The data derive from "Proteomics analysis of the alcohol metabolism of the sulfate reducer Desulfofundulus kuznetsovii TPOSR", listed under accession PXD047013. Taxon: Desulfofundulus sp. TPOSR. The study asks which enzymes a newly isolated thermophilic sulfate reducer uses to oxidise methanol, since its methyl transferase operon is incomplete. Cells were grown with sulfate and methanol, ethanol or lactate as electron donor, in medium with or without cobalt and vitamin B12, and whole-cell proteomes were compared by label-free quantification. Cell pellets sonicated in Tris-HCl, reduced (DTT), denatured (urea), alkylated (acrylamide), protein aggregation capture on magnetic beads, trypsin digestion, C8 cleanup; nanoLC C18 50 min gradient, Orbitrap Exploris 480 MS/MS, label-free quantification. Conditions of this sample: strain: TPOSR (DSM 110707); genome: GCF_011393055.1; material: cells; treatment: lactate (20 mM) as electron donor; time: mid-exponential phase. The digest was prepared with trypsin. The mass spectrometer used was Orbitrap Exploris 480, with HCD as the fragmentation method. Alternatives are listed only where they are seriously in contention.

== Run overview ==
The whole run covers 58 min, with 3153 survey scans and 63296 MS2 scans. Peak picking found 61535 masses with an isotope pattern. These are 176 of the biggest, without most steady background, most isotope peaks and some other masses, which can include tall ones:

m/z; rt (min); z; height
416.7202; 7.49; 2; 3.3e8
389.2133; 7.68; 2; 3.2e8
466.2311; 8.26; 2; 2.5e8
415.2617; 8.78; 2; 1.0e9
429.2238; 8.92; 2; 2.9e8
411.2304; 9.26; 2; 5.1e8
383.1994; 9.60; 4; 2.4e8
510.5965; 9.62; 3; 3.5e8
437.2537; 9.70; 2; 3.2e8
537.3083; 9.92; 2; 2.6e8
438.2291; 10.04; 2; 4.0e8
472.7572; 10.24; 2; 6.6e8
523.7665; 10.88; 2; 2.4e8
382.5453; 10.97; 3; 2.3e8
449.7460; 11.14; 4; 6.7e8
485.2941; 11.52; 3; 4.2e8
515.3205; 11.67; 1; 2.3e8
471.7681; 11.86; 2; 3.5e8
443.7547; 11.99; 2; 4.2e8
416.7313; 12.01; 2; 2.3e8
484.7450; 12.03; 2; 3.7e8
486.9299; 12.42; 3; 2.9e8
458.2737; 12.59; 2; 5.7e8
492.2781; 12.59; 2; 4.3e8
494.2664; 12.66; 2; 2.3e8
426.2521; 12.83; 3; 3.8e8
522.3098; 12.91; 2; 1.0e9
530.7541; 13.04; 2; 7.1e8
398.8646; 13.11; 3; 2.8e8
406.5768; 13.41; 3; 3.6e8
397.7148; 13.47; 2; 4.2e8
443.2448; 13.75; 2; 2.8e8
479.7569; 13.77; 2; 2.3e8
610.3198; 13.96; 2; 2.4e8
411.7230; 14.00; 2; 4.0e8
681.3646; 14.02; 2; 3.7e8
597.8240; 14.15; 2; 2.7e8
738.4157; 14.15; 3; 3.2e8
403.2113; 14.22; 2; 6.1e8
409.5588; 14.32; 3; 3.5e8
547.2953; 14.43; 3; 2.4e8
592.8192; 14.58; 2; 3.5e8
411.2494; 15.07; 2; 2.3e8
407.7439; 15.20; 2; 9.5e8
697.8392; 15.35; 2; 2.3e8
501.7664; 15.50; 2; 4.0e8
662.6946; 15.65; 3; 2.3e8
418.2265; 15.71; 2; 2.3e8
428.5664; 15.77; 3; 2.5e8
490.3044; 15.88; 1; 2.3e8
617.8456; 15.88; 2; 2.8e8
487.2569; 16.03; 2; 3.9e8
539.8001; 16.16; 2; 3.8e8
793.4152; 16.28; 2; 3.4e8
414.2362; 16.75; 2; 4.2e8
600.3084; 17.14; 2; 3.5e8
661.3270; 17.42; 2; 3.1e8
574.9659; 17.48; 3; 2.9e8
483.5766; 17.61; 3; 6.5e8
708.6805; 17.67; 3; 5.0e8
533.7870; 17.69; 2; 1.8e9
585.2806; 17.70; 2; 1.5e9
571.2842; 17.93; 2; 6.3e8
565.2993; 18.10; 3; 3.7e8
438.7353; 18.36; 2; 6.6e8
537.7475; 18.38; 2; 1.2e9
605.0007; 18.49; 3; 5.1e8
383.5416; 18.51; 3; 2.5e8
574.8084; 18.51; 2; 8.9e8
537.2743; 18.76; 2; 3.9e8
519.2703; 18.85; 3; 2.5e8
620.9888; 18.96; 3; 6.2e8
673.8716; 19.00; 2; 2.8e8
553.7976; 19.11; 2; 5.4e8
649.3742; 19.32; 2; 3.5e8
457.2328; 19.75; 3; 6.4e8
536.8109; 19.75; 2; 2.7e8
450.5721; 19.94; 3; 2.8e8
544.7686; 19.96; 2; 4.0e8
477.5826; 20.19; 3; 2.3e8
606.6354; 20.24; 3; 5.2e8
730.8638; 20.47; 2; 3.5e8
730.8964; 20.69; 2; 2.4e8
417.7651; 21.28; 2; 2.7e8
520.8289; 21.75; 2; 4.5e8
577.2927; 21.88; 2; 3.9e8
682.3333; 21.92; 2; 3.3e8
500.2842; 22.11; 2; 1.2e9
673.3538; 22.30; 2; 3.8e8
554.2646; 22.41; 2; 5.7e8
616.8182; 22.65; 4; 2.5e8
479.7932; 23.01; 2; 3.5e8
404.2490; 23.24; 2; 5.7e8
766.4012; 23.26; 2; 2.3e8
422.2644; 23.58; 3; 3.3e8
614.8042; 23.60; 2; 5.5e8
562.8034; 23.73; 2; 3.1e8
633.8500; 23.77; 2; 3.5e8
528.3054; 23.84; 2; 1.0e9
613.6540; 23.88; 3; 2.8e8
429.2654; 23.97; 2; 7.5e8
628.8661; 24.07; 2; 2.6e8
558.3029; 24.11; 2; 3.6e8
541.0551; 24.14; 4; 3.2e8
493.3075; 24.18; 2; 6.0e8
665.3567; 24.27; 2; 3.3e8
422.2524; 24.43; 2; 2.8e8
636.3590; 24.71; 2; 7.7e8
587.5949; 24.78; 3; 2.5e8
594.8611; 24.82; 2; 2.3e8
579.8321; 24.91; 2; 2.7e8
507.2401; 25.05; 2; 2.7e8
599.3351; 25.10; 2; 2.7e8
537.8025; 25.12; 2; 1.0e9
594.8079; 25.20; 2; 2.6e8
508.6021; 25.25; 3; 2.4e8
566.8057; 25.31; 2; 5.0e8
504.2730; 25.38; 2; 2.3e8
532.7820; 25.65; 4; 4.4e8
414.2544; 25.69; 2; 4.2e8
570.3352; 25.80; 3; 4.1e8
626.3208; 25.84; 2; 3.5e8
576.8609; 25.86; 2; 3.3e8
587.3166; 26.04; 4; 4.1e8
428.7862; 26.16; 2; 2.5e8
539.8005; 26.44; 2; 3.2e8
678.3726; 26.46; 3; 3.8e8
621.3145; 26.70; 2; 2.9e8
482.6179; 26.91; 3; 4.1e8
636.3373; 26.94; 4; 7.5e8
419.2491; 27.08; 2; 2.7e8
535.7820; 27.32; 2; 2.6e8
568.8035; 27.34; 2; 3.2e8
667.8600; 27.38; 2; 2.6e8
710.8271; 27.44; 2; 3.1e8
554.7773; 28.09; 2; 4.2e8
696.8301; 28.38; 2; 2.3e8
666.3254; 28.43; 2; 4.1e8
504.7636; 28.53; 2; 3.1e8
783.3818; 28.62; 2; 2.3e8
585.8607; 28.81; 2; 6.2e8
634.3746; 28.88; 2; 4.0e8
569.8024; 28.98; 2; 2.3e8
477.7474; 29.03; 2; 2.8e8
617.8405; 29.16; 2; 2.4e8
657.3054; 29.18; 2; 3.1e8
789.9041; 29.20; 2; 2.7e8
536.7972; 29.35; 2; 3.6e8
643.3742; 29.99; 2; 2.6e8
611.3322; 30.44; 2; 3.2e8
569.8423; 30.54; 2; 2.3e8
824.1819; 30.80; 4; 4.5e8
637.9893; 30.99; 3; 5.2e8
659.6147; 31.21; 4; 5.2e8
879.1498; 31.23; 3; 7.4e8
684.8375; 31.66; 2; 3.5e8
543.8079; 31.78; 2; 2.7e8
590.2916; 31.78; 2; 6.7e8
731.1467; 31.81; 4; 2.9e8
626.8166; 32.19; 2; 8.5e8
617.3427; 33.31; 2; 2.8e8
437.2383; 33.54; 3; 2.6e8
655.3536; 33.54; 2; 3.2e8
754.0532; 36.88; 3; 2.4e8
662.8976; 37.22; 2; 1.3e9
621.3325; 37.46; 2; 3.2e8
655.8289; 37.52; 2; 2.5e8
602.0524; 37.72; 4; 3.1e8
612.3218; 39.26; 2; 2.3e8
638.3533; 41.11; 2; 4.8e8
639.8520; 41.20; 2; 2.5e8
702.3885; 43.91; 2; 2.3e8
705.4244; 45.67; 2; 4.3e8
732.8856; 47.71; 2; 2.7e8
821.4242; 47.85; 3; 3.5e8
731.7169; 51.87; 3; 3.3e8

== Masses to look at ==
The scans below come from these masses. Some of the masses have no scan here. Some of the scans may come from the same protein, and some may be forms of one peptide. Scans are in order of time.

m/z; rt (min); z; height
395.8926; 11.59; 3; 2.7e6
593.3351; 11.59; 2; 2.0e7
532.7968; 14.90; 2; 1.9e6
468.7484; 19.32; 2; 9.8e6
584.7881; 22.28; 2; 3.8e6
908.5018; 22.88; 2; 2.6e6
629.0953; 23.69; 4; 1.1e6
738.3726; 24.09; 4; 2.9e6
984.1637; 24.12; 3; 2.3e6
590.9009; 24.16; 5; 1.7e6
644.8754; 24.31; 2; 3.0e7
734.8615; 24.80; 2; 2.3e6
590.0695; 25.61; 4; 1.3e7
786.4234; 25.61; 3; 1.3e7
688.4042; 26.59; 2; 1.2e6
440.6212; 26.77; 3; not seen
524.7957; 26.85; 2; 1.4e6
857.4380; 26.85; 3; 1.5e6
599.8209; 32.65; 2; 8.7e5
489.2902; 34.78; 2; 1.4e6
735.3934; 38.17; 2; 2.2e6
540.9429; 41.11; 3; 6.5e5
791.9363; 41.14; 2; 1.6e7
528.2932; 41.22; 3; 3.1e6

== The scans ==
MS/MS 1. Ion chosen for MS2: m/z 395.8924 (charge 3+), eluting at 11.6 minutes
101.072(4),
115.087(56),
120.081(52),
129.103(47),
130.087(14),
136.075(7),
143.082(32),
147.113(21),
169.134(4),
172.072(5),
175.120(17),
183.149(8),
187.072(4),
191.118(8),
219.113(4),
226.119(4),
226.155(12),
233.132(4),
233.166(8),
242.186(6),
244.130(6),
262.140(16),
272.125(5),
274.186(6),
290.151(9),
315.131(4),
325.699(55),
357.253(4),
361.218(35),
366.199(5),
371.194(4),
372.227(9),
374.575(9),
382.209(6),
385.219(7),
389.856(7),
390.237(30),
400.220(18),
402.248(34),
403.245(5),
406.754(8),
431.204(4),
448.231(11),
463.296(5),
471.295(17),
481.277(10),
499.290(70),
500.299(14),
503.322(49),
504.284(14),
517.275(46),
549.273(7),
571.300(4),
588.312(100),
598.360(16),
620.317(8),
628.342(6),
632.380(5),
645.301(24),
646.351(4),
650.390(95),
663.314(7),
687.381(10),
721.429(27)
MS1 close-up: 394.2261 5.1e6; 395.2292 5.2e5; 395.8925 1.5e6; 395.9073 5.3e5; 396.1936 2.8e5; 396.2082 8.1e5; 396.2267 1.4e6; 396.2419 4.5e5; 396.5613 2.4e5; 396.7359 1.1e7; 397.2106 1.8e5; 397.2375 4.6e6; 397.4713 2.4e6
Fragment matches:
175.120 → y1
274.186 → y2
402.248 → y3
517.275 → y4
588.312 → y5
687.381 → y6
400.220 → b4
499.290 → b5
598.360 → b6
385.219 → y3-NH3
382.209 → b4-H2O
481.277 → b5-H2O
448.231 → b9-NH3^2+
372.227 → a4
471.295 → a5
272.125 → int. AAE
315.131 → int. ADQ
371.194 → int. AAEV
101.072 → imm(Q)
Leading candidate: KAAEVVADQVR
Conf.: 99%

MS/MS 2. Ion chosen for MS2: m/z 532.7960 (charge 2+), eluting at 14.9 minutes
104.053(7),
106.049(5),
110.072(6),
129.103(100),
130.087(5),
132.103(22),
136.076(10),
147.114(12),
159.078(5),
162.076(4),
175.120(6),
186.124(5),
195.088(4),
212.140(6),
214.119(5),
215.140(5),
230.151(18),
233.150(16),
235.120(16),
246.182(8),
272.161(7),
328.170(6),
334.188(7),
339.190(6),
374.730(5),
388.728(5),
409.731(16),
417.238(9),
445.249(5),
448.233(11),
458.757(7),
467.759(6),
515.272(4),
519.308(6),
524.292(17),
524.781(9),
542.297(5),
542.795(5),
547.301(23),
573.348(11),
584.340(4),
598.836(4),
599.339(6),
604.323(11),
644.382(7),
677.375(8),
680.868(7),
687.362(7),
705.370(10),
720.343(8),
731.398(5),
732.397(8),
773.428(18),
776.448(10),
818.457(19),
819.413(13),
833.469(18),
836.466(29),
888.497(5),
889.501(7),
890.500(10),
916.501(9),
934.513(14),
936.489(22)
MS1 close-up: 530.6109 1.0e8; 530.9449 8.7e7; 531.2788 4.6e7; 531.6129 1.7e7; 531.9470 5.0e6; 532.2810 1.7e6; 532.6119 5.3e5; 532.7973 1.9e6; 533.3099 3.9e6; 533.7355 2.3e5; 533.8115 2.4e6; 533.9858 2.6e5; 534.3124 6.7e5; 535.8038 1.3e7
Fragment matches:
147.114 → y1
246.182 → y2
573.348 → y5
644.382 → y6
773.428 → y7
936.489 → y8
720.343 → b6
819.413 → b7
129.103 → y1-H2O
130.087 → y1-NH3
104.053 → imm(M)
136.076 → imm(Y)
Leading candidate: KYEAPMVVK
Conf.: 99%

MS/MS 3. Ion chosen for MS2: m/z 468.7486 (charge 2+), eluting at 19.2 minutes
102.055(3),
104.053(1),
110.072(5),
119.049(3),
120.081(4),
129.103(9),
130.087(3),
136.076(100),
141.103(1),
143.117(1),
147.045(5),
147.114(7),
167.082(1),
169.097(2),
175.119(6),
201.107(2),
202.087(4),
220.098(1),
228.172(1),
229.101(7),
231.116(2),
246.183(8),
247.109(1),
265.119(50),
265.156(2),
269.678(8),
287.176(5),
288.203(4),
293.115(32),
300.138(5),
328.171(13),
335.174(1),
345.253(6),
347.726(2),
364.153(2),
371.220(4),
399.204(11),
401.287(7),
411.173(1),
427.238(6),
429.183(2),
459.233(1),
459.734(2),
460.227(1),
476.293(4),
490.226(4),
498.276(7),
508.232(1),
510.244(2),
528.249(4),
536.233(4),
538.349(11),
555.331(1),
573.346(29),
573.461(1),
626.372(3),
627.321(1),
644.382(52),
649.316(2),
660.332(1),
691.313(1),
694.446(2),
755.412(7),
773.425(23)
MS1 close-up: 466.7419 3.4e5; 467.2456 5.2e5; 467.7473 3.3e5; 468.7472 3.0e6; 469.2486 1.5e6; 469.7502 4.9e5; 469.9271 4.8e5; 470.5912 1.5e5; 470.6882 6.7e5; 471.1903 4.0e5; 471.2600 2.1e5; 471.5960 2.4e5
Relative to scan 2, the neutral mass is about 128.09 Da lighter. Recurring here: scan 2's y1, y2, y5, y6 and y7. Shifted by that mass: scan 2's b7 to 691.313 (b6 here).
Fragment matches:
147.114 → y1
246.183 → y2
345.253 → y3
476.293 → y4
573.346 → y5
287.176 → y5^2+
644.382 → y6
773.425 → y7
293.115 → b2
364.153 → b3
691.313 → b6
129.103 → y1-H2O
130.087 → y1-NH3
228.172 → y2-H2O
755.412 → y7-H2O
265.119 → a2
141.103 → int. AP-CO
169.097 → int. AP
201.107 → int. PM-CO
229.101 → int. PM
231.116 → int. MV
300.138 → int. APM
328.171 → int. PMV
427.238 → int. PMVV
429.183 → int. EAPM
102.055 → imm(E)
104.053 → imm(M)
136.076 → imm(Y)
Leading candidate: YEAPMVVK
Conf.: 99%

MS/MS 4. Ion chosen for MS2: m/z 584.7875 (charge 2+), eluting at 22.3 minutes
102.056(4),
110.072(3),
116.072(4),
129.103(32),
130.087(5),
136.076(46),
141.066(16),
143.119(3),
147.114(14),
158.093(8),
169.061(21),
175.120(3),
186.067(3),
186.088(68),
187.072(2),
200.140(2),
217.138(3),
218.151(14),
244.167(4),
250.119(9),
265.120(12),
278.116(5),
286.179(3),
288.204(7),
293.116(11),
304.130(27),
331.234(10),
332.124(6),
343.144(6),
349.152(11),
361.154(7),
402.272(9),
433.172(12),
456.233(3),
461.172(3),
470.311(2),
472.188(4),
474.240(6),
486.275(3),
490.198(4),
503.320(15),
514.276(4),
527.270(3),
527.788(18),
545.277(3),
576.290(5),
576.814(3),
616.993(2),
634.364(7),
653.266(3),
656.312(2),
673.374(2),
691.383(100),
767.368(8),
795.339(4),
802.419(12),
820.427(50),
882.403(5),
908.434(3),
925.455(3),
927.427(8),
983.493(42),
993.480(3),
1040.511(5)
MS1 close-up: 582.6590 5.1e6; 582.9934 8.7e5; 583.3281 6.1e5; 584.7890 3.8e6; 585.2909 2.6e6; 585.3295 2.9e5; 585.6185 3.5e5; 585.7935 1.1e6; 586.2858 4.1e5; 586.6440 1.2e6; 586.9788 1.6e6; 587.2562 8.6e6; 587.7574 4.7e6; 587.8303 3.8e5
Fragment matches:
147.114 → y1
218.151 → y2
331.234 → y3
402.272 → y4
503.320 → y5
634.364 → y6
691.383 → y7
820.427 → y8
983.493 → y9
186.088 → b2
349.152 → b3
129.103 → y1-H2O
130.087 → y1-NH3
200.140 → y2-H2O
673.374 → y7-H2O
802.419 → y8-H2O
169.061 → b2-NH3
332.124 → b3-NH3
461.172 → b4-NH3
158.093 → a2
187.072 → int. EG
250.119 → int. NY-CO
265.120 → int. YE-CO
278.116 → int. NY
286.179 → int. TAL
293.116 → int. YE
361.154 → int. GMTA
102.056 → imm(E)
136.076 → imm(Y)
Leading candidate: ANYEGMTALAK
Conf.: 99%

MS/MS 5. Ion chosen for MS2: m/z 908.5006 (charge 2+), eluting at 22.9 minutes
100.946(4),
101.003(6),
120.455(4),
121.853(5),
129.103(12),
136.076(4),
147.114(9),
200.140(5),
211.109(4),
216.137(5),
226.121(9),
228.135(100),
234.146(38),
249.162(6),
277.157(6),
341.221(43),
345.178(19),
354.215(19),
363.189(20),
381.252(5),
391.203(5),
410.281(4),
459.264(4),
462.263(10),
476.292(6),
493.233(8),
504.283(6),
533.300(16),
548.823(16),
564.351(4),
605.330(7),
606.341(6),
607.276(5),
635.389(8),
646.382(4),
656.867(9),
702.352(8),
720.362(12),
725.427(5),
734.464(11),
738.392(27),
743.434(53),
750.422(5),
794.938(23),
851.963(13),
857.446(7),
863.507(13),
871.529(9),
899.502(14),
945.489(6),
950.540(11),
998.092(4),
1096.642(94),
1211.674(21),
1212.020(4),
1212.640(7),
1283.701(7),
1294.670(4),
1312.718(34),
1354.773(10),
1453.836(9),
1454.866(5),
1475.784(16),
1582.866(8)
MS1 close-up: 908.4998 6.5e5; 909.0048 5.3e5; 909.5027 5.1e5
Fragment matches:
147.114 → y1
234.146 → y2
363.189 → y3
462.263 → y4
533.300 → y5
646.382 → y6
743.434 → y7
871.529 → y8
1096.642 → y10
548.823 → y10^2+
1211.674 → y11
606.341 → y11^2+
1312.718 → y12
656.867 → y12^2+
1475.784 → y13
738.392 → y13^2+
794.938 → y14^2+
851.963 → y15^2+
228.135 → b2
341.221 → b3
504.283 → b4
605.330 → b5
720.362 → b6
945.489 → b8
1283.701 → b11
1453.836 → b13
1582.866 → b14
129.103 → y1-H2O
216.137 → y2-H2O
345.178 → y3-H2O
725.427 → y7-H2O
211.109 → b2-NH3
702.352 → b6-H2O
200.140 → a2
476.292 → a4
899.502 → p-H2O^2+
226.121 → int. PQ
249.162 → int. IY-CO
277.157 → int. IY
354.215 → int. PQK
381.252 → int. PIAV
391.203 → int. NIY
410.281 → int. KPIA
493.233 → int. IYTD
564.351 → int. PQKPI
635.389 → int. PQKPIA
136.076 → imm(Y)
Leading candidate: LNIYTDPQKPIAVESK
Conf.: 99%

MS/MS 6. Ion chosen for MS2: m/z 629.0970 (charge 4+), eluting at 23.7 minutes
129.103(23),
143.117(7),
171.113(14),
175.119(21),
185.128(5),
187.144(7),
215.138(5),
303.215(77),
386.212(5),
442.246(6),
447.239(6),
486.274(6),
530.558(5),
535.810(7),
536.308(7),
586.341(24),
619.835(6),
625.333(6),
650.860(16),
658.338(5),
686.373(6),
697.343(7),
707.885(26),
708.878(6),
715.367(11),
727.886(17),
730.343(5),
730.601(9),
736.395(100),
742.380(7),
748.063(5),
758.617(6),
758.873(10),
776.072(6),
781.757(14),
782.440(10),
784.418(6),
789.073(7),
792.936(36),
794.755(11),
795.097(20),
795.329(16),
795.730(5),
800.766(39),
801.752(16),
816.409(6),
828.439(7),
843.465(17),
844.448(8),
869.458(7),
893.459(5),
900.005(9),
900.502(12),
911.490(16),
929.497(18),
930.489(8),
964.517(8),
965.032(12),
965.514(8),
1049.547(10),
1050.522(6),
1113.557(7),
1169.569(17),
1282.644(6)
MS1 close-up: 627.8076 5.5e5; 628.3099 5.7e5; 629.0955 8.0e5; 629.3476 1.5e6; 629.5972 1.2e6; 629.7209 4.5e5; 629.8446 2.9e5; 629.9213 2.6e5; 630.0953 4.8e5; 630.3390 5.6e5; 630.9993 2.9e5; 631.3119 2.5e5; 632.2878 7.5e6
Fragment matches:
175.119 → y1
303.215 → y2
486.274 → y7^2+
535.810 → y8^2+
586.341 → y9^2+
650.860 → y10^2+
707.885 → y11^2+
736.395 → y12^2+
792.936 → y13^2+
843.465 → y14^2+
900.005 → y15^2+
964.517 → y16^2+
748.063 → y19^3+
781.757 → y20^3+
800.766 → y21^3+
171.113 → b2
715.367 → b7
828.439 → b8
929.497 → b9
727.886 → y12-NH3^2+
784.418 → y13-NH3^2+
697.343 → b7-H2O
911.490 → b9-H2O
893.459 → b17-NH3^2+
143.117 → a2
187.144 → int. LT-CO
215.138 → int. LT
536.308 → y8^2+ isotope
900.502 → y15^2+ isotope
Leading candidate: IGTGEKELTLGNETVLFRHDKR
Conf.: 99%

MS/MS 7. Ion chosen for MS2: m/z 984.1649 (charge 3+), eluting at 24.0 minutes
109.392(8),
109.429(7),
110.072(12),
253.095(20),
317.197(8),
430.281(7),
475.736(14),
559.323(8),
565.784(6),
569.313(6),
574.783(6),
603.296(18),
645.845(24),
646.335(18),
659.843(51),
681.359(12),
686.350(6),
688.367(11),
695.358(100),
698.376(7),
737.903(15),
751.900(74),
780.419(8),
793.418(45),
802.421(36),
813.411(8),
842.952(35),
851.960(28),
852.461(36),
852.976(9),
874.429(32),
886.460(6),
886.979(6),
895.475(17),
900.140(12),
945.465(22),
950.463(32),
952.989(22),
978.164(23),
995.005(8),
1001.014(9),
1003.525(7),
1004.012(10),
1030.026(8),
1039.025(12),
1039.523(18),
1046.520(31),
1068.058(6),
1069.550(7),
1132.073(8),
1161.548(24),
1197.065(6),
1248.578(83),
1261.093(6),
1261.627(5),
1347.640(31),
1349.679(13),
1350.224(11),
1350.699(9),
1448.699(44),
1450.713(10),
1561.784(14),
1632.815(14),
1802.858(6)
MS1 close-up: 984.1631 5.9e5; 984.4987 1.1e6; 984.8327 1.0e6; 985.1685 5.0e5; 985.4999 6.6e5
Fragment matches:
317.197 → y3
430.281 → y4
559.323 → y5
688.367 → y6
874.429 → y8
945.465 → y9
1046.520 → y10
1161.548 → y11
1248.578 → y12
1347.640 → y13
1448.699 → y14
1561.784 → y15
1632.815 → y16
1001.014 → y20^2+
1069.550 → y21^2+
1349.679 → y25^2+
900.140 → y25^3+
253.095 → b2
813.411 → b6
950.463 → b7
475.736 → b7^2+
574.783 → b9^2+
603.296 → b10^2+
659.843 → b11^2+
695.358 → b12^2+
751.900 → b13^2+
802.421 → b14^2+
851.960 → b15^2+
895.475 → b16^2+
952.989 → b17^2+
1003.525 → b18^2+
1039.025 → b19^2+
1132.073 → b21^2+
1261.093 → b23^2+
565.784 → b9-H2O^2+
686.350 → b12-H2O^2+
793.418 → b14-H2O^2+
842.952 → b15-H2O^2+
886.460 → b16-H2O^2+
995.005 → b18-NH3^2+
1030.026 → b19-H2O^2+
978.164 → p-H2O^3+
110.072 → imm(H)
852.461 → b15^2+ isotope
1039.523 → b19^2+ isotope
Leading candidate: HDKRFEHPTGIAITVSDTAGEEEIAAR
Conf.: 99%

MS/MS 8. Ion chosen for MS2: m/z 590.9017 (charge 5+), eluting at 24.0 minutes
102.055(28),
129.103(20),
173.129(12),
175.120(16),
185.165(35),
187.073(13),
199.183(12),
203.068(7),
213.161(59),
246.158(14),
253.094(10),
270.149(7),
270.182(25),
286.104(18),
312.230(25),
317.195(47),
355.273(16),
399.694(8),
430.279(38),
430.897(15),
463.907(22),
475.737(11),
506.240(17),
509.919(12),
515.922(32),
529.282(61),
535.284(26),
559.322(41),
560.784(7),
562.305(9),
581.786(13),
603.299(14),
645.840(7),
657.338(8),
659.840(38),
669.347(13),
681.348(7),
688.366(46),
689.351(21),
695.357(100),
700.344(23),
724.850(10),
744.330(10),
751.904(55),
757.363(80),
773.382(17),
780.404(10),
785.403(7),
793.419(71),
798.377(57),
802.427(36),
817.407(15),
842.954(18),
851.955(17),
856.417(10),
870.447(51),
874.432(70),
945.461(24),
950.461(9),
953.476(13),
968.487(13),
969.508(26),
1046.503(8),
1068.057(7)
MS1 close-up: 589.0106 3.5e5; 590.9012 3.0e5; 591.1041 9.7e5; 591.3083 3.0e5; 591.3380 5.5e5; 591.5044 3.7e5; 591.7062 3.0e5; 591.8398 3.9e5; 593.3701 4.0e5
The same neutral mass as scan 7, in a different charge state and at about the same time. Shared peaks include scan 7's b15^2+, y3, y4, y5, y6, y8, y9 and y10.
Fragment matches:
175.120 → y1
246.158 → y2
317.195 → y3
430.279 → y4
559.322 → y5
688.366 → y6
817.407 → y7
874.432 → y8
945.461 → y9
1046.503 → y10
724.850 → y14^2+
253.094 → b2
950.461 → b7
475.737 → b7^2+
603.299 → b10^2+
659.840 → b11^2+
695.357 → b12^2+
463.907 → b12^3+
751.904 → b13^2+
802.427 → b14^2+
535.284 → b14^3+
851.955 → b15^2+
669.347 → b18^3+
856.417 → y8-H2O
793.419 → b14-H2O^2+
842.954 → b15-H2O^2+
187.073 → int. GE
203.068 → int. SD
102.055 → imm(E)
Leading candidate: HDKRFEHPTGIAITVSDTAGEEEIAAR
Conf.: 99%

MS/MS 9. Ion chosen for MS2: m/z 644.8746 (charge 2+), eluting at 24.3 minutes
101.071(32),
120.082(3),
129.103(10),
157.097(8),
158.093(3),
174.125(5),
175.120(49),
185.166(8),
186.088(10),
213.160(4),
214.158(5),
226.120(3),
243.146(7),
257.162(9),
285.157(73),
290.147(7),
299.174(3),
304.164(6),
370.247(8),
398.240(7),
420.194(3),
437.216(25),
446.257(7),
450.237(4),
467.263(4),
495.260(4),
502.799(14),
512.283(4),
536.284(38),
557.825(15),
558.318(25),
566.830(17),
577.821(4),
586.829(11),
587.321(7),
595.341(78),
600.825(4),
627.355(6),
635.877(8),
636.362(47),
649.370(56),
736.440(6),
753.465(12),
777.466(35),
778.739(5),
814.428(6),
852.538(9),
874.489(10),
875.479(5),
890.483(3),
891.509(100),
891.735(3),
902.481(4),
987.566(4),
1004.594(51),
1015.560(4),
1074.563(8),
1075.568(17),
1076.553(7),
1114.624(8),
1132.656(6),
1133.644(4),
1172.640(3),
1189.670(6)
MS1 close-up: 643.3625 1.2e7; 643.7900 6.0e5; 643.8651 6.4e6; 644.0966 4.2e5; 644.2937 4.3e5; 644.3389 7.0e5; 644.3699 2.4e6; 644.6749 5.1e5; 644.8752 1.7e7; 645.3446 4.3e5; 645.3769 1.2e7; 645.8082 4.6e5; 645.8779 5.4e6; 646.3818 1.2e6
Fragment matches:
175.120 → y1
290.147 → y2
437.216 → y3
536.284 → y4
649.370 → y5
777.466 → y6
891.509 → y7
446.257 → y7^2+
1004.594 → y8
502.799 → y8^2+
1132.656 → y9
566.830 → y9^2+
1189.670 → y10
595.341 → y10^2+
157.097 → b2
285.157 → b3
398.240 → b4
512.283 → b5
753.465 → b7
852.538 → b8
1114.624 → b10
158.093 → y1-NH3
420.194 → y3-NH3
874.489 → y7-NH3
987.566 → y8-NH3
558.318 → y9-NH3^2+
1172.640 → y10-NH3
586.829 → y10-NH3^2+
495.260 → b5-NH3
736.440 → b7-NH3
129.103 → a2
257.162 → a3
370.247 → a4
636.362 → p-NH3^2+
185.166 → int. LV-CO
186.088 → int. GQ
213.160 → int. LV
243.146 → int. NK
299.174 → int. GQI
101.071 → imm(Q)
120.082 → imm(F)
Leading candidate: VGQINKLVFDR
Conf.: 99%

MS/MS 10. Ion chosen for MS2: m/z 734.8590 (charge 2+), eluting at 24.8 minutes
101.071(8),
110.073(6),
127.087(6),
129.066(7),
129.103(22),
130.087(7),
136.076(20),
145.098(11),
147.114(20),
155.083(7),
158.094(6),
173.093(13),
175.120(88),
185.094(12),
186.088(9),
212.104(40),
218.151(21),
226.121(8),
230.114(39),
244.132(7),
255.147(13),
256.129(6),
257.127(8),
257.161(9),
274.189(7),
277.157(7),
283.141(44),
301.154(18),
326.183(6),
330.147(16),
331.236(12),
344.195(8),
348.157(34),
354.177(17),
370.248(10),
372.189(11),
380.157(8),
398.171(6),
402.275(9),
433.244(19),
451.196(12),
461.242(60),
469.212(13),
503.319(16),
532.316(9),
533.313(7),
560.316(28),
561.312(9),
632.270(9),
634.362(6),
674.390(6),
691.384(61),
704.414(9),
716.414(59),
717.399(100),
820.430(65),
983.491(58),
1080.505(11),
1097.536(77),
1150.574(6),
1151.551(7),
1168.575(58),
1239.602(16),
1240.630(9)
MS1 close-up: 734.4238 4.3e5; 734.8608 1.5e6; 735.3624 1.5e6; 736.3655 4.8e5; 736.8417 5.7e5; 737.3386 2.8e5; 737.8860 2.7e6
Compared with scan 4, this peptide measures about 300.14 Da heavier. The peaks in common include scan 4's y2, y3, y4, y5, y6, y7, y8 and y9.
Fragment matches:
147.114 → y1
218.151 → y2
331.236 → y3
402.275 → y4
503.319 → y5
634.362 → y6
691.384 → y7
820.430 → y8
983.491 → y9
1097.536 → y10
1168.575 → y11
1239.602 → y12
129.066 → b2
230.114 → b3
301.154 → b4
372.189 → b5
129.103 → y1-H2O
130.087 → y1-NH3
1080.505 → y10-NH3
1150.574 → y11-H2O
1151.551 → y11-NH3
212.104 → b3-H2O
283.141 → b4-H2O
354.177 → b5-H2O
469.212 → b6-NH3
632.270 → b7-NH3
101.071 → a2
344.195 → a5
145.098 → int. AT-CO
155.083 → int. AT-H2O
158.094 → int. AN-CO
173.093 → int. AT
186.088 → int. AN
226.121 → int. ATA-H2O
244.132 → int. ATA
257.127 → int. AAN
136.076 → imm(Y)
Leading candidate: GATAANYEGMTALAK
Conf.: 99%

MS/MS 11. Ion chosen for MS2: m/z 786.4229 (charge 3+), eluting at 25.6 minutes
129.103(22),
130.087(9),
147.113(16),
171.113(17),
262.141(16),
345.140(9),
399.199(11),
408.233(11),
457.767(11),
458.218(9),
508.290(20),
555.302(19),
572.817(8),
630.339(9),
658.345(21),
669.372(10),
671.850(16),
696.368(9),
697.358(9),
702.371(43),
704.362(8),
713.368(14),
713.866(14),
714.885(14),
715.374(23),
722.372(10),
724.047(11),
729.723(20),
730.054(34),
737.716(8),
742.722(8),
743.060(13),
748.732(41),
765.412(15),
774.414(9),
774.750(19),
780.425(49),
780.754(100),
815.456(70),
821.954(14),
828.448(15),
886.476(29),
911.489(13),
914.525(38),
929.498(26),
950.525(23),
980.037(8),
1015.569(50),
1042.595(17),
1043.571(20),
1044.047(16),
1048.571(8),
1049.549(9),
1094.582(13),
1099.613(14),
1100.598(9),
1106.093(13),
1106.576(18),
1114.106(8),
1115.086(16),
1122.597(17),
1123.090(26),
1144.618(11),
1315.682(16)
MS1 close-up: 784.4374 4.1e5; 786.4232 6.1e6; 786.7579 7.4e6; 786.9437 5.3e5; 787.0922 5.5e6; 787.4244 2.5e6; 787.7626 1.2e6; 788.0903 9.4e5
Compared with scan 6, this peptide measures about 156.11 Da lighter. Shared peaks include scan 6's b2, b7, b8 and b9. Shifted by that mass, divided by the ion's charge: that scan's y9^2+ to 508.290 (y8^2+ here), y10^2+ to 572.817 (y9^2+ here), y12^2+ to 658.345 (y11^2+ here), y13^2+ to 714.885 (y12^2+ here), y14^2+ to 765.412 (y13^2+ here).
Fragment matches:
147.113 → y1
262.141 → y2
399.199 → y3
555.302 → y4
702.371 → y5
815.456 → y6
408.233 → y6^2+
914.525 → y7
457.767 → y7^2+
1015.569 → y8
508.290 → y8^2+
1144.618 → y9
572.817 → y9^2+
1315.682 → y11
658.345 → y11^2+
714.885 → y12^2+
765.412 → y13^2+
821.954 → y14^2+
886.476 → y15^2+
950.525 → y16^2+
729.723 → y19^3+
1122.597 → y20^2+
748.732 → y20^3+
171.113 → b2
715.374 → b7
828.448 → b8
929.498 → b9
1042.595 → b10
1099.613 → b11
671.850 → b13^2+
722.372 → b14^2+
980.037 → b18^2+
1048.571 → b19^2+
1106.093 → b20^2+
129.103 → y1-H2O
130.087 → y1-NH3
697.358 → b7-H2O
911.489 → b9-H2O
713.368 → b14-H2O^2+
713.866 → b14-NH3^2+
780.425 → p-H2O^3+
780.754 → p-NH3^3+
345.140 → int. NET
730.054 → y19^3+ isotope
1123.090 → y20^2+ isotope
Leading candidate: IGTGEKELTLGNETVLFRHDK
Conf.: 99%

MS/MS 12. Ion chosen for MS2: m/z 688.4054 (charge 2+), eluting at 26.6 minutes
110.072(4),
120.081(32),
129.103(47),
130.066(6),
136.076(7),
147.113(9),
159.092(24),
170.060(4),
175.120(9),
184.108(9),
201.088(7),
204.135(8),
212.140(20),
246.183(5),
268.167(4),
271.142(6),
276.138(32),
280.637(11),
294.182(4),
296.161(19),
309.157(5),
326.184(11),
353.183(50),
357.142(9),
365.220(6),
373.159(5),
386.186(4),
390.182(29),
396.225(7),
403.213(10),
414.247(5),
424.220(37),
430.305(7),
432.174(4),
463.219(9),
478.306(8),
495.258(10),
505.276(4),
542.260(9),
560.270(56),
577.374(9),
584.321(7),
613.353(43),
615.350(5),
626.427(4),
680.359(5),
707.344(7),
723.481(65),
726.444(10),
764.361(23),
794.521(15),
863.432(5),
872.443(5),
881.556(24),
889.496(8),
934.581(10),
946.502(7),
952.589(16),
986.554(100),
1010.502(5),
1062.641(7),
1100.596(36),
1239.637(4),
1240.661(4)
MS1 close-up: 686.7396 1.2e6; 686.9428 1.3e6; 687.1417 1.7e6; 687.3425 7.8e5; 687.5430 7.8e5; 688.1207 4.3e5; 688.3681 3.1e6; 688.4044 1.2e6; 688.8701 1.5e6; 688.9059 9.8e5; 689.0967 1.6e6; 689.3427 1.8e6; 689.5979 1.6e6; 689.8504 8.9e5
Fragment matches:
147.113 → y1
246.183 → y2
430.305 → y4
626.427 → y6
723.481 → y7
794.521 → y8
881.556 → y9
952.589 → y10
296.161 → b3
353.183 → b4
424.220 → b5
495.258 → b6
946.502 → b11
129.103 → y1-H2O
934.581 → y10-H2O
1062.641 → y12-H2O
268.167 → a3
396.225 → a5
294.182 → int. PPV
365.220 → int. APPV
478.306 → int. PPVAL
577.374 → int. PPVALV
Leading candidate: (pyro)-EALGAASAPPVALVK
Conf.: 75%

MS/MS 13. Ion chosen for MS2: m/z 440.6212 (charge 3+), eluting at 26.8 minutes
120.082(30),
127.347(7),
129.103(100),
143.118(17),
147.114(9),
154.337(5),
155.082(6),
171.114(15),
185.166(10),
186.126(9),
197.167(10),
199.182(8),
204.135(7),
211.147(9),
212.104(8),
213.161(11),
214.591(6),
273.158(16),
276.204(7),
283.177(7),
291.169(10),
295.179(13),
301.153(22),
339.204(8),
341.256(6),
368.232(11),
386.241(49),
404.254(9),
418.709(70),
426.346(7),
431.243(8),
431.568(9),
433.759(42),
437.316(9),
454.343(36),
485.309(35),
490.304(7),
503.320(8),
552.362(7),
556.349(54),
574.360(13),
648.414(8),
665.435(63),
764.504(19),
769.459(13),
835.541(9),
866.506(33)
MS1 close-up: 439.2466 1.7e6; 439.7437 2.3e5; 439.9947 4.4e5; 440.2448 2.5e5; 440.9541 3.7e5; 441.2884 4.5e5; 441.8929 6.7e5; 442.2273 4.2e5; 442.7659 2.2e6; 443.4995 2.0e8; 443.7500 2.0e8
Fragment matches: -
Leading candidate: unknown

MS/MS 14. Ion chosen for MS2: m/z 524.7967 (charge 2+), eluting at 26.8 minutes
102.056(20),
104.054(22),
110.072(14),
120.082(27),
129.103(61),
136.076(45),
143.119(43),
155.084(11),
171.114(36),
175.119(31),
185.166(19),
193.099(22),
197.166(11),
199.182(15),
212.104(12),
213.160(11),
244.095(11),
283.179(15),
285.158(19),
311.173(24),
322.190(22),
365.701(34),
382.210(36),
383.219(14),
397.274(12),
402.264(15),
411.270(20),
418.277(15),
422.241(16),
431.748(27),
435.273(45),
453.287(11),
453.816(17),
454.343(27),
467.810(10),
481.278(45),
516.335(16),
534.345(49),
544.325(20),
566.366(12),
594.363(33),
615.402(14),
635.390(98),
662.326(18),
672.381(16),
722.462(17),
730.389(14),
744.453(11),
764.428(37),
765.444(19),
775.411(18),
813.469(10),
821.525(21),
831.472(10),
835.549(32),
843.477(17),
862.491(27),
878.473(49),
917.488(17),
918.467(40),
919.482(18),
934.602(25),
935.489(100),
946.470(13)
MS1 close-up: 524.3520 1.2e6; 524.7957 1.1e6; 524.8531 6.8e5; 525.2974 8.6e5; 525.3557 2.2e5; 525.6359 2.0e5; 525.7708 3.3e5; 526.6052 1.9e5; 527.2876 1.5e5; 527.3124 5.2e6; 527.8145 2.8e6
Fragment matches:
175.119 → y1
322.190 → y2
435.273 → y3
534.345 → y4
635.390 → y5
764.428 → y6
878.473 → y7
935.489 → y8
171.114 → b2
285.158 → b3
516.335 → y4-H2O
917.488 → y8-H2O
918.467 → y8-NH3
143.119 → a2
102.056 → imm(E)
120.082 → imm(F)
Leading candidate: LGNETVLFR
Conf.: 99%

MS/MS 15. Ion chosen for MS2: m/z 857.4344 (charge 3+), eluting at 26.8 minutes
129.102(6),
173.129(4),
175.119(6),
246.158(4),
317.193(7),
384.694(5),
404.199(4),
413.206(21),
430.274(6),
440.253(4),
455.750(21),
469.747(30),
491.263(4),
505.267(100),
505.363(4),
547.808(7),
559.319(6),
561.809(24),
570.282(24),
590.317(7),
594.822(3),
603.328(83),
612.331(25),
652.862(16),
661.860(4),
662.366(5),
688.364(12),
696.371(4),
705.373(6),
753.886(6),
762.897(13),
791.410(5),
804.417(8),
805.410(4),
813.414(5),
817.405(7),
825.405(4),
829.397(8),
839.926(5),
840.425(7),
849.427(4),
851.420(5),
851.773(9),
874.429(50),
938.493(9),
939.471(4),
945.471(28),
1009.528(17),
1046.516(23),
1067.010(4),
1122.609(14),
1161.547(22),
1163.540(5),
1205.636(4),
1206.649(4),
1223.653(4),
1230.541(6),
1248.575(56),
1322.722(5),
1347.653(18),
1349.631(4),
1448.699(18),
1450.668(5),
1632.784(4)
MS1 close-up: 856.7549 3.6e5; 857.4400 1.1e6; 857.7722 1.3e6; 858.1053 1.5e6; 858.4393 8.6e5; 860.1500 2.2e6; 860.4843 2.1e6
Compared with scan 8, this peptide measures about 380.19 Da lighter. The peaks in common include scan 8's y3, y4, y5, y6, y7, y8, y9 and y10. Moved by the same mass, divided by the ion's charge: scan 8's b7 to 570.282 (b4 here), b10^2+ to 413.206 (b7^2+ here), b11^2+ to 469.747 (b8^2+ here), b12^2+ to 505.267 (b9^2+ here), b13^2+ to 561.809 (b10^2+ here).
Fragment matches:
175.119 → y1
246.158 → y2
317.193 → y3
430.274 → y4
559.319 → y5
688.364 → y6
817.405 → y7
874.429 → y8
945.471 → y9
1046.516 → y10
1161.547 → y11
1248.575 → y12
1347.653 → y13
1448.699 → y14
1632.784 → y16
570.282 → b4
384.694 → b6^2+
825.405 → b7
413.206 → b7^2+
938.493 → b8
469.747 → b8^2+
1009.528 → b9
505.267 → b9^2+
1122.609 → b10
561.809 → b10^2+
1223.653 → b11
612.331 → b11^2+
1322.722 → b12
661.860 → b12^2+
705.373 → b13^2+
762.897 → b14^2+
813.414 → b15^2+
1230.541 → y12-H2O
404.199 → b7-H2O^2+
1205.636 → b11-H2O
1206.649 → b11-NH3
603.328 → b11-H2O^2+
652.862 → b12-H2O^2+
696.371 → b13-H2O^2+
753.886 → b14-H2O^2+
804.417 → b15-H2O^2+
839.926 → b16-H2O^2+
840.425 → b16-NH3^2+
851.420 → p-H2O^3+
851.773 → p-NH3^3+
440.253 → int. PTGIA
662.366 → b12^2+ isotope
Leading candidate: RFEHPTGIAITVSDTAGEEEIAAR
Conf.: 99%

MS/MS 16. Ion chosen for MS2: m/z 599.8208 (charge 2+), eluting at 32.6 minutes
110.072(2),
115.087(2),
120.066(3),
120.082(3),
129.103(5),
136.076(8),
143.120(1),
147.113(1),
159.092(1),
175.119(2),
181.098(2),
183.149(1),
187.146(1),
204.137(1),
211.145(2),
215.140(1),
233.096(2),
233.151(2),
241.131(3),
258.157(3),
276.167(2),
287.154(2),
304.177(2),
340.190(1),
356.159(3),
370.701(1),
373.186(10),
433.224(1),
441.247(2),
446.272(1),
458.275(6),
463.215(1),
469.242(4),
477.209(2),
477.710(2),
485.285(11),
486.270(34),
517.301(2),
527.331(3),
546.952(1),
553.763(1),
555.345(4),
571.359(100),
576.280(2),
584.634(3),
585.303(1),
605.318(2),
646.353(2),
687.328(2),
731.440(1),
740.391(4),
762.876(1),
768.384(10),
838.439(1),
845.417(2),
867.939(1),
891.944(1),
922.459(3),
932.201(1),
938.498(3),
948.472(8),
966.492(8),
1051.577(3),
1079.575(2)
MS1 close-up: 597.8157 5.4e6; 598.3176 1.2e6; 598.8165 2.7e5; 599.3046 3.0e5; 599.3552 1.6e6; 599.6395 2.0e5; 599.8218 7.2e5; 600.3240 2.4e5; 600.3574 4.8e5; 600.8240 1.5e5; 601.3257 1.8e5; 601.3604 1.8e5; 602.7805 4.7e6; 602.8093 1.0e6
Fragment matches:
120.066 → y1
233.151 → y2
1051.577 → y9
304.177 → b2
605.318 → b5
768.384 → b6
433.224 → b7^2+
966.492 → b8
1079.575 → b9
215.140 → y2-H2O
287.154 → b2-NH3
948.472 → b8-H2O
740.391 → a6
938.498 → a8
120.082 → imm(F)
136.076 → imm(Y)
Leading candidate: FRPFGYPTIT
Conf.: 99%

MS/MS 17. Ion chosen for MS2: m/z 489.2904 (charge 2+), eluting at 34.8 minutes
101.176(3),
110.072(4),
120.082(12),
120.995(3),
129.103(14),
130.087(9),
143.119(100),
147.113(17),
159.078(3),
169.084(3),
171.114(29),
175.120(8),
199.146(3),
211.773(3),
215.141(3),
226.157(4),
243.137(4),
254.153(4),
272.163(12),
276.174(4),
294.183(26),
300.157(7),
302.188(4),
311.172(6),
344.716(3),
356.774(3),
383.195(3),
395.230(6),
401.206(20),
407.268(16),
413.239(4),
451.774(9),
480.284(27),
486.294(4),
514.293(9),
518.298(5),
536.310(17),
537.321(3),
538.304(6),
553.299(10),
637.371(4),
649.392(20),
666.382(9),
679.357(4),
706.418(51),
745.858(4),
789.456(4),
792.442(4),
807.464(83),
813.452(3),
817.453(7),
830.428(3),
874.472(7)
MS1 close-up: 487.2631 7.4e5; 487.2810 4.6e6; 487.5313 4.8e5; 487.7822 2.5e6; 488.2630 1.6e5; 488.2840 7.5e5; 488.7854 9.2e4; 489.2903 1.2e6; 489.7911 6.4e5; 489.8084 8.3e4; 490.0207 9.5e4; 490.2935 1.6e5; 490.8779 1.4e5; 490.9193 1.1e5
Fragment matches:
147.113 → y1
294.183 → y2
407.268 → y3
536.310 → y4
649.392 → y5
706.418 → y6
807.464 → y7
171.114 → b2
272.163 → b3
129.103 → y1-H2O
130.087 → y1-NH3
276.174 → y2-H2O
518.298 → y4-H2O
789.456 → y7-H2O
395.230 → y7-H2O^2+
451.774 → y8-H2O^2+
254.153 → b3-H2O
311.172 → b4-H2O
553.299 → b6-H2O
666.382 → b7-H2O
813.452 → b8-H2O
143.119 → a2
480.284 → p-H2O^2+
159.078 → int. TG
215.141 → int. LT
243.137 → int. LE
300.157 → int. GLE
401.206 → int. TGLE
413.239 → int. GLEI
120.082 → imm(F)
Leading candidate: GLTGLEIFK
Conf.: 99%

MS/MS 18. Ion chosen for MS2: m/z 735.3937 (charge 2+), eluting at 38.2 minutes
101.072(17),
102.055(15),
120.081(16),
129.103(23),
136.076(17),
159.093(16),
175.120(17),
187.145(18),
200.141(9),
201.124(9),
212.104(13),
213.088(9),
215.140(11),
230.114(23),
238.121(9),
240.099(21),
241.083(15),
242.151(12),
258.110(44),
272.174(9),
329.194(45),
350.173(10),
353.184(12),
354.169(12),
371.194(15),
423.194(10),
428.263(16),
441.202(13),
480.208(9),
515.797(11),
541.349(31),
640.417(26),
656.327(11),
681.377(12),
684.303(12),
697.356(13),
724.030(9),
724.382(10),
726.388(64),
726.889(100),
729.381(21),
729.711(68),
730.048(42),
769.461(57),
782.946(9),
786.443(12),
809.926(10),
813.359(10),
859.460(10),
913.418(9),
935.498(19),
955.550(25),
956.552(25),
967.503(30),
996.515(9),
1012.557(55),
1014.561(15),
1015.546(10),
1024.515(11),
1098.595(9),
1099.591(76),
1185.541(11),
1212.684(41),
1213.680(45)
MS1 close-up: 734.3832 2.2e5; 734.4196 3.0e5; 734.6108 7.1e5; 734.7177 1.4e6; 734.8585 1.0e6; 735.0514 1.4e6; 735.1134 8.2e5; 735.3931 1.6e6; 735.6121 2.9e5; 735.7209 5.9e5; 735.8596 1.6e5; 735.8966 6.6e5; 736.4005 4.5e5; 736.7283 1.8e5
Fragment matches:
175.120 → y1
272.174 → y2
329.194 → y3
428.263 → y4
541.349 → y5
640.417 → y6
769.461 → y7
955.550 → y8
1012.557 → y9
1099.591 → y10
1212.684 → y11
258.110 → b2
371.194 → b3
240.099 → b2-H2O
241.083 → b2-NH3
353.184 → b3-H2O
354.169 → b3-NH3
441.202 → b4-NH3
684.303 → b6-NH3
1024.515 → b9-H2O
101.072 → a1
230.114 → a2
726.388 → p-H2O^2+
726.889 → p-NH3^2+
201.124 → int. LS
102.055 → imm(E)
159.093 → imm(W)
956.552 → y8 isotope
1213.680 → y11 isotope
Leading candidate: QELSGWEVLVGPR
Conf.: 99%

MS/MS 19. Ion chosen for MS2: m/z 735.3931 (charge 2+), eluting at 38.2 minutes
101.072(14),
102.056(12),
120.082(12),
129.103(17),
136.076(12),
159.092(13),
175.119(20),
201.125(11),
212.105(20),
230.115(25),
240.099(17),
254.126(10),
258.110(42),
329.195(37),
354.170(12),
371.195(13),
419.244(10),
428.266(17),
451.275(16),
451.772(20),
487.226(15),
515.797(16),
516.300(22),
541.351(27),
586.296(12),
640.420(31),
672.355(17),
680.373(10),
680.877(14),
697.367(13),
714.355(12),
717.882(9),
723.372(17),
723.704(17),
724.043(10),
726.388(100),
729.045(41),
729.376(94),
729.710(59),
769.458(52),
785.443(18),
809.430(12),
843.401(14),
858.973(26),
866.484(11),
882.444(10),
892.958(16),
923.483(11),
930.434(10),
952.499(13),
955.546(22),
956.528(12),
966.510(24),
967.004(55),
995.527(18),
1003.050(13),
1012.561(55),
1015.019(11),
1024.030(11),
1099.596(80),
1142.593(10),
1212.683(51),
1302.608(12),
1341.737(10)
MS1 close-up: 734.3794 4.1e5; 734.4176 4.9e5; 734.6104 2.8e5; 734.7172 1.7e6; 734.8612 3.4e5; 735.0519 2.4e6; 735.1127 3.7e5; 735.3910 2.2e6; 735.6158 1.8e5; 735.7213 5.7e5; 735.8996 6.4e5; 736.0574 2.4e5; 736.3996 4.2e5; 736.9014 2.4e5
The same precursor as scan 18 and at about the same time. Recurring here: that scan's y4, y5, y6, y7, y8, y9, y10 and y11.
Fragment matches:
175.119 → y1
329.195 → y3
428.266 → y4
541.351 → y5
640.420 → y6
769.458 → y7
955.546 → y8
1012.561 → y9
1099.596 → y10
1212.683 → y11
1341.737 → y12
258.110 → b2
371.195 → b3
995.527 → y9-NH3
240.099 → b2-H2O
354.170 → b3-NH3
101.072 → a1
230.115 → a2
726.388 → p-H2O^2+
201.125 → int. LS
102.056 → imm(E)
159.092 → imm(W)
Leading candidate: QELSGWEVLVGPR
Conf.: 99%

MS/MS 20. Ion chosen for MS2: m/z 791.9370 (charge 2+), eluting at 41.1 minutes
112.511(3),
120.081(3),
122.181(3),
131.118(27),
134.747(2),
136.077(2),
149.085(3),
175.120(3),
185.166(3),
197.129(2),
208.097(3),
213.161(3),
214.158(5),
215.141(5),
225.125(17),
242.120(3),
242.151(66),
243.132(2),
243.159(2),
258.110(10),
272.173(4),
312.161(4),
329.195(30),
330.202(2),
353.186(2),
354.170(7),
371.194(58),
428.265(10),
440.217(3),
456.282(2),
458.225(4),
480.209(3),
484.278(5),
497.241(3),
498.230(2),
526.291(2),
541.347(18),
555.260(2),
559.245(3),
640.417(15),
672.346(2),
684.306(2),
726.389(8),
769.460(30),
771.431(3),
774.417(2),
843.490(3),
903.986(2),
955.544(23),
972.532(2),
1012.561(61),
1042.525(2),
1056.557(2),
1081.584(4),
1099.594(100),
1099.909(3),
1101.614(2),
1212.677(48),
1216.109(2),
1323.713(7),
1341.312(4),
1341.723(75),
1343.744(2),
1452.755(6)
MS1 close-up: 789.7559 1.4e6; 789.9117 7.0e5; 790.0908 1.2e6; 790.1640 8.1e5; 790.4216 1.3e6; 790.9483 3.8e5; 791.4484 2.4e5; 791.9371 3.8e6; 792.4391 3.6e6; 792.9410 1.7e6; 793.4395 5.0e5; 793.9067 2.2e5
Relative to scan 18, the neutral mass is about 113.09 Da heavier. Shared peaks include that scan's y4, y5, y6, y7, y8, y9, y10 and y11. Shifted by that mass: that scan's b2 to 371.194 (b3 here), b3 to 484.278 (b4 here).
Fragment matches:
175.120 → y1
272.173 → y2
329.195 → y3
428.265 → y4
541.347 → y5
640.417 → y6
769.460 → y7
955.544 → y8
1012.561 → y9
1099.594 → y10
1212.677 → y11
1341.723 → y12
242.151 → b2
371.194 → b3
484.278 → b4
1042.525 → b9
1081.584 → y10-H2O
1323.713 → y12-H2O
1452.755 → y13-NH3
726.389 → y13-H2O^2+
225.125 → b2-NH3
353.186 → b3-H2O
354.170 → b3-NH3
214.158 → a2
456.282 → a4
185.166 → int. VL-CO
213.161 → int. VL
258.110 → int. QE
458.225 → int. QELS
Leading candidate: LQELSGWEVLVGPR
Conf.: 99%

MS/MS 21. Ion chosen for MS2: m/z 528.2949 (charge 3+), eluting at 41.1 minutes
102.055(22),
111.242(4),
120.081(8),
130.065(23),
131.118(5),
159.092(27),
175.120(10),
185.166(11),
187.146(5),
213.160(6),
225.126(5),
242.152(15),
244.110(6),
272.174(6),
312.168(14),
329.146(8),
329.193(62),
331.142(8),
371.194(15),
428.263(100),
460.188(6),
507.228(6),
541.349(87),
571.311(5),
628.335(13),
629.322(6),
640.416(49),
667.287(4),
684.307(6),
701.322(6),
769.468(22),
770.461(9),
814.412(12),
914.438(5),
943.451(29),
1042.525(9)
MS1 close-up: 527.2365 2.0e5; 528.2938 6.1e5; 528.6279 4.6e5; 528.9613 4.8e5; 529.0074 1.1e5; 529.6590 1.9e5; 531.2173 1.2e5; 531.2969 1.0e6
Same neutral mass as scan 20, at another charge and at about the same time. Recurring here: that scan's b3, b9, y1, y2, y3, y4, y5 and y6.
Fragment matches:
175.120 → y1
272.174 → y2
329.193 → y3
428.263 → y4
541.349 → y5
640.416 → y6
242.152 → b2
371.194 → b3
571.311 → b5
628.335 → b6
814.412 → b7
943.451 → b8
1042.525 → b9
312.168 → y3-NH3
225.126 → b2-NH3
185.166 → int. VL-CO
213.160 → int. VL
244.110 → int. GW
331.142 → int. SGW
460.188 → int. SGWE
102.055 → imm(E)
159.092 → imm(W)
Leading candidate: LQELSGWEVLVGPR
Conf.: 99%

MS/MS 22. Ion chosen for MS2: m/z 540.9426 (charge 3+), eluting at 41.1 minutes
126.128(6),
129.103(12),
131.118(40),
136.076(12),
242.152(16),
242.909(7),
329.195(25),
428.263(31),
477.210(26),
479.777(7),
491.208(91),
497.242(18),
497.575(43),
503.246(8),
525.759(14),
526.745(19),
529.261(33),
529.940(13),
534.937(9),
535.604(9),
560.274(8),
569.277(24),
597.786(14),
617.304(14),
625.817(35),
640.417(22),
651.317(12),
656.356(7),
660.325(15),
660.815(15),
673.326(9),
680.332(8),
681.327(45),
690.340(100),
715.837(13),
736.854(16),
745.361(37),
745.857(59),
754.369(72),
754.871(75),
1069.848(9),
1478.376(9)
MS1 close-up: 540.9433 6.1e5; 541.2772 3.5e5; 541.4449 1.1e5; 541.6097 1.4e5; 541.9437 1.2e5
Against scan 21, this peptide measures about 37.94 Da heavier. Shared peaks include scan 21's b2, y3, y4 and y6.
Fragment matches:
329.195 → y3
428.263 → y4
640.417 → y6
497.242 → y8^2+
525.759 → y9^2+
569.277 → y10^2+
625.817 → y11^2+
690.340 → y12^2+
754.369 → y13^2+
503.246 → y13^3+
242.152 → b2
560.274 → y10-H2O^2+
617.304 → y11-NH3^2+
681.327 → y12-H2O^2+
745.361 → y13-H2O^2+
745.857 → y13-NH3^2+
534.937 → p-H2O^3+
754.871 → y13^2+ isotope
Leading candidate: LQELSGWEVLVGPR and a calcium ion in place of two protons (+37.947 Da), position not fixed by the fragments
Conf.: 90%

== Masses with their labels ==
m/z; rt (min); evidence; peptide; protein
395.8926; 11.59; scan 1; KAAEVVADQVR; ssb
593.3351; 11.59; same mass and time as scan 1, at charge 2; KAAEVVADQVR; ssb
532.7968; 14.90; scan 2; KYEAPMVVK; CO-methylating acetyl-CoA synthase corrinoid iron-sulfur protein large subunit (A0A1M6DNA6)
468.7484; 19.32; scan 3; YEAPMVVK; CO-methylating acetyl-CoA synthase corrinoid iron-sulfur protein large subunit (A0A1M6DNA6)
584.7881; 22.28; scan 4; ANYEGMTALAK; CO-methylating acetyl-CoA synthase corrinoid iron-sulfur protein large subunit (A0A1M6DNA6)
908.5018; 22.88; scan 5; LNIYTDPQKPIAVESK; CO-methylating acetyl-CoA synthase corrinoid iron-sulfur protein large subunit (A0A1M6DNA6)
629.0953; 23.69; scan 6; IGTGEKELTLGNETVLFRHDKR; CO-methylating acetyl-CoA synthase corrinoid iron-sulfur protein large subunit (A0A1M6DNA6)
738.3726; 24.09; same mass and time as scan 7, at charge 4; HDKRFEHPTGIAITVSDTAGEEEIAAR; CO-methylating acetyl-CoA synthase corrinoid iron-sulfur protein large subunit (A0A1M6DNA6)
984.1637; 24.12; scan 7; HDKRFEHPTGIAITVSDTAGEEEIAAR; CO-methylating acetyl-CoA synthase corrinoid iron-sulfur protein large subunit (A0A1M6DNA6)
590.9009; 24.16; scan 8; HDKRFEHPTGIAITVSDTAGEEEIAAR; CO-methylating acetyl-CoA synthase corrinoid iron-sulfur protein large subunit (A0A1M6DNA6)
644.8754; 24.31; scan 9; VGQINKLVFDR; CO-methylating acetyl-CoA synthase corrinoid iron-sulfur protein large subunit (A0A1M6DNA6)
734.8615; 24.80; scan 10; GATAANYEGMTALAK; CO-methylating acetyl-CoA synthase corrinoid iron-sulfur protein large subunit (A0A1M6DNA6)
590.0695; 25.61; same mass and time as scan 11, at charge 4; IGTGEKELTLGNETVLFRHDK; CO-methylating acetyl-CoA synthase corrinoid iron-sulfur protein large subunit (A0A1M6DNA6)
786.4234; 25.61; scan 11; IGTGEKELTLGNETVLFRHDK; CO-methylating acetyl-CoA synthase corrinoid iron-sulfur protein large subunit (A0A1M6DNA6)
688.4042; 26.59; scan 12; (pyro)-EALGAASAPPVALVK (uncertain); CO-methylating acetyl-CoA synthase corrinoid iron-sulfur protein large subunit (A0A1M6DNA6), if the peptide is right
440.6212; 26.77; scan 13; unassigned; -
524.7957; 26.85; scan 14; LGNETVLFR; CO-methylating acetyl-CoA synthase corrinoid iron-sulfur protein large subunit (A0A1M6DNA6)
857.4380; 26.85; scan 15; RFEHPTGIAITVSDTAGEEEIAAR; CO-methylating acetyl-CoA synthase corrinoid iron-sulfur protein large subunit (A0A1M6DNA6)
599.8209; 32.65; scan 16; FRPFGYPTIT; CO-methylating acetyl-CoA synthase corrinoid iron-sulfur protein large subunit (A0A1M6DNA6)
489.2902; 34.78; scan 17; GLTGLEIFK; CO-methylating acetyl-CoA synthase corrinoid iron-sulfur protein large subunit (A0A1M6DNA6)
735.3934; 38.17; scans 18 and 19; QELSGWEVLVGPR; CO-methylating acetyl-CoA synthase corrinoid iron-sulfur protein large subunit (A0A1M6DNA6)
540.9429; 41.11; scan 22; LQELSGWEVLVGPR with a calcium ion in place of two protons (+37.947 Da) (unlocalised); CO-methylating acetyl-CoA synthase corrinoid iron-sulfur protein large subunit (A0A1M6DNA6)
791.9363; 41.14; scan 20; LQELSGWEVLVGPR; CO-methylating acetyl-CoA synthase corrinoid iron-sulfur protein large subunit (A0A1M6DNA6)
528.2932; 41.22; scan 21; LQELSGWEVLVGPR; CO-methylating acetyl-CoA synthase corrinoid iron-sulfur protein large subunit (A0A1M6DNA6)

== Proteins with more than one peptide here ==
- Scans 2, 3, 4, 5, 6, 7, 8, 9, 10, 11, 14, 15, 16, 17, 18, 19, 20, 21 and 22: 15 peptides of CO-methylating acetyl-CoA synthase corrinoid iron-sulfur protein large subunit (SAMN02745219_00979, A0A1M6DNA6, Desulfofundulus thermosubterraneus). These scans cover residues 2-10, 66-121, 184-207, 256-265, 308-323 and 417-430 of its 445 residues. Scan 12 may belong here too.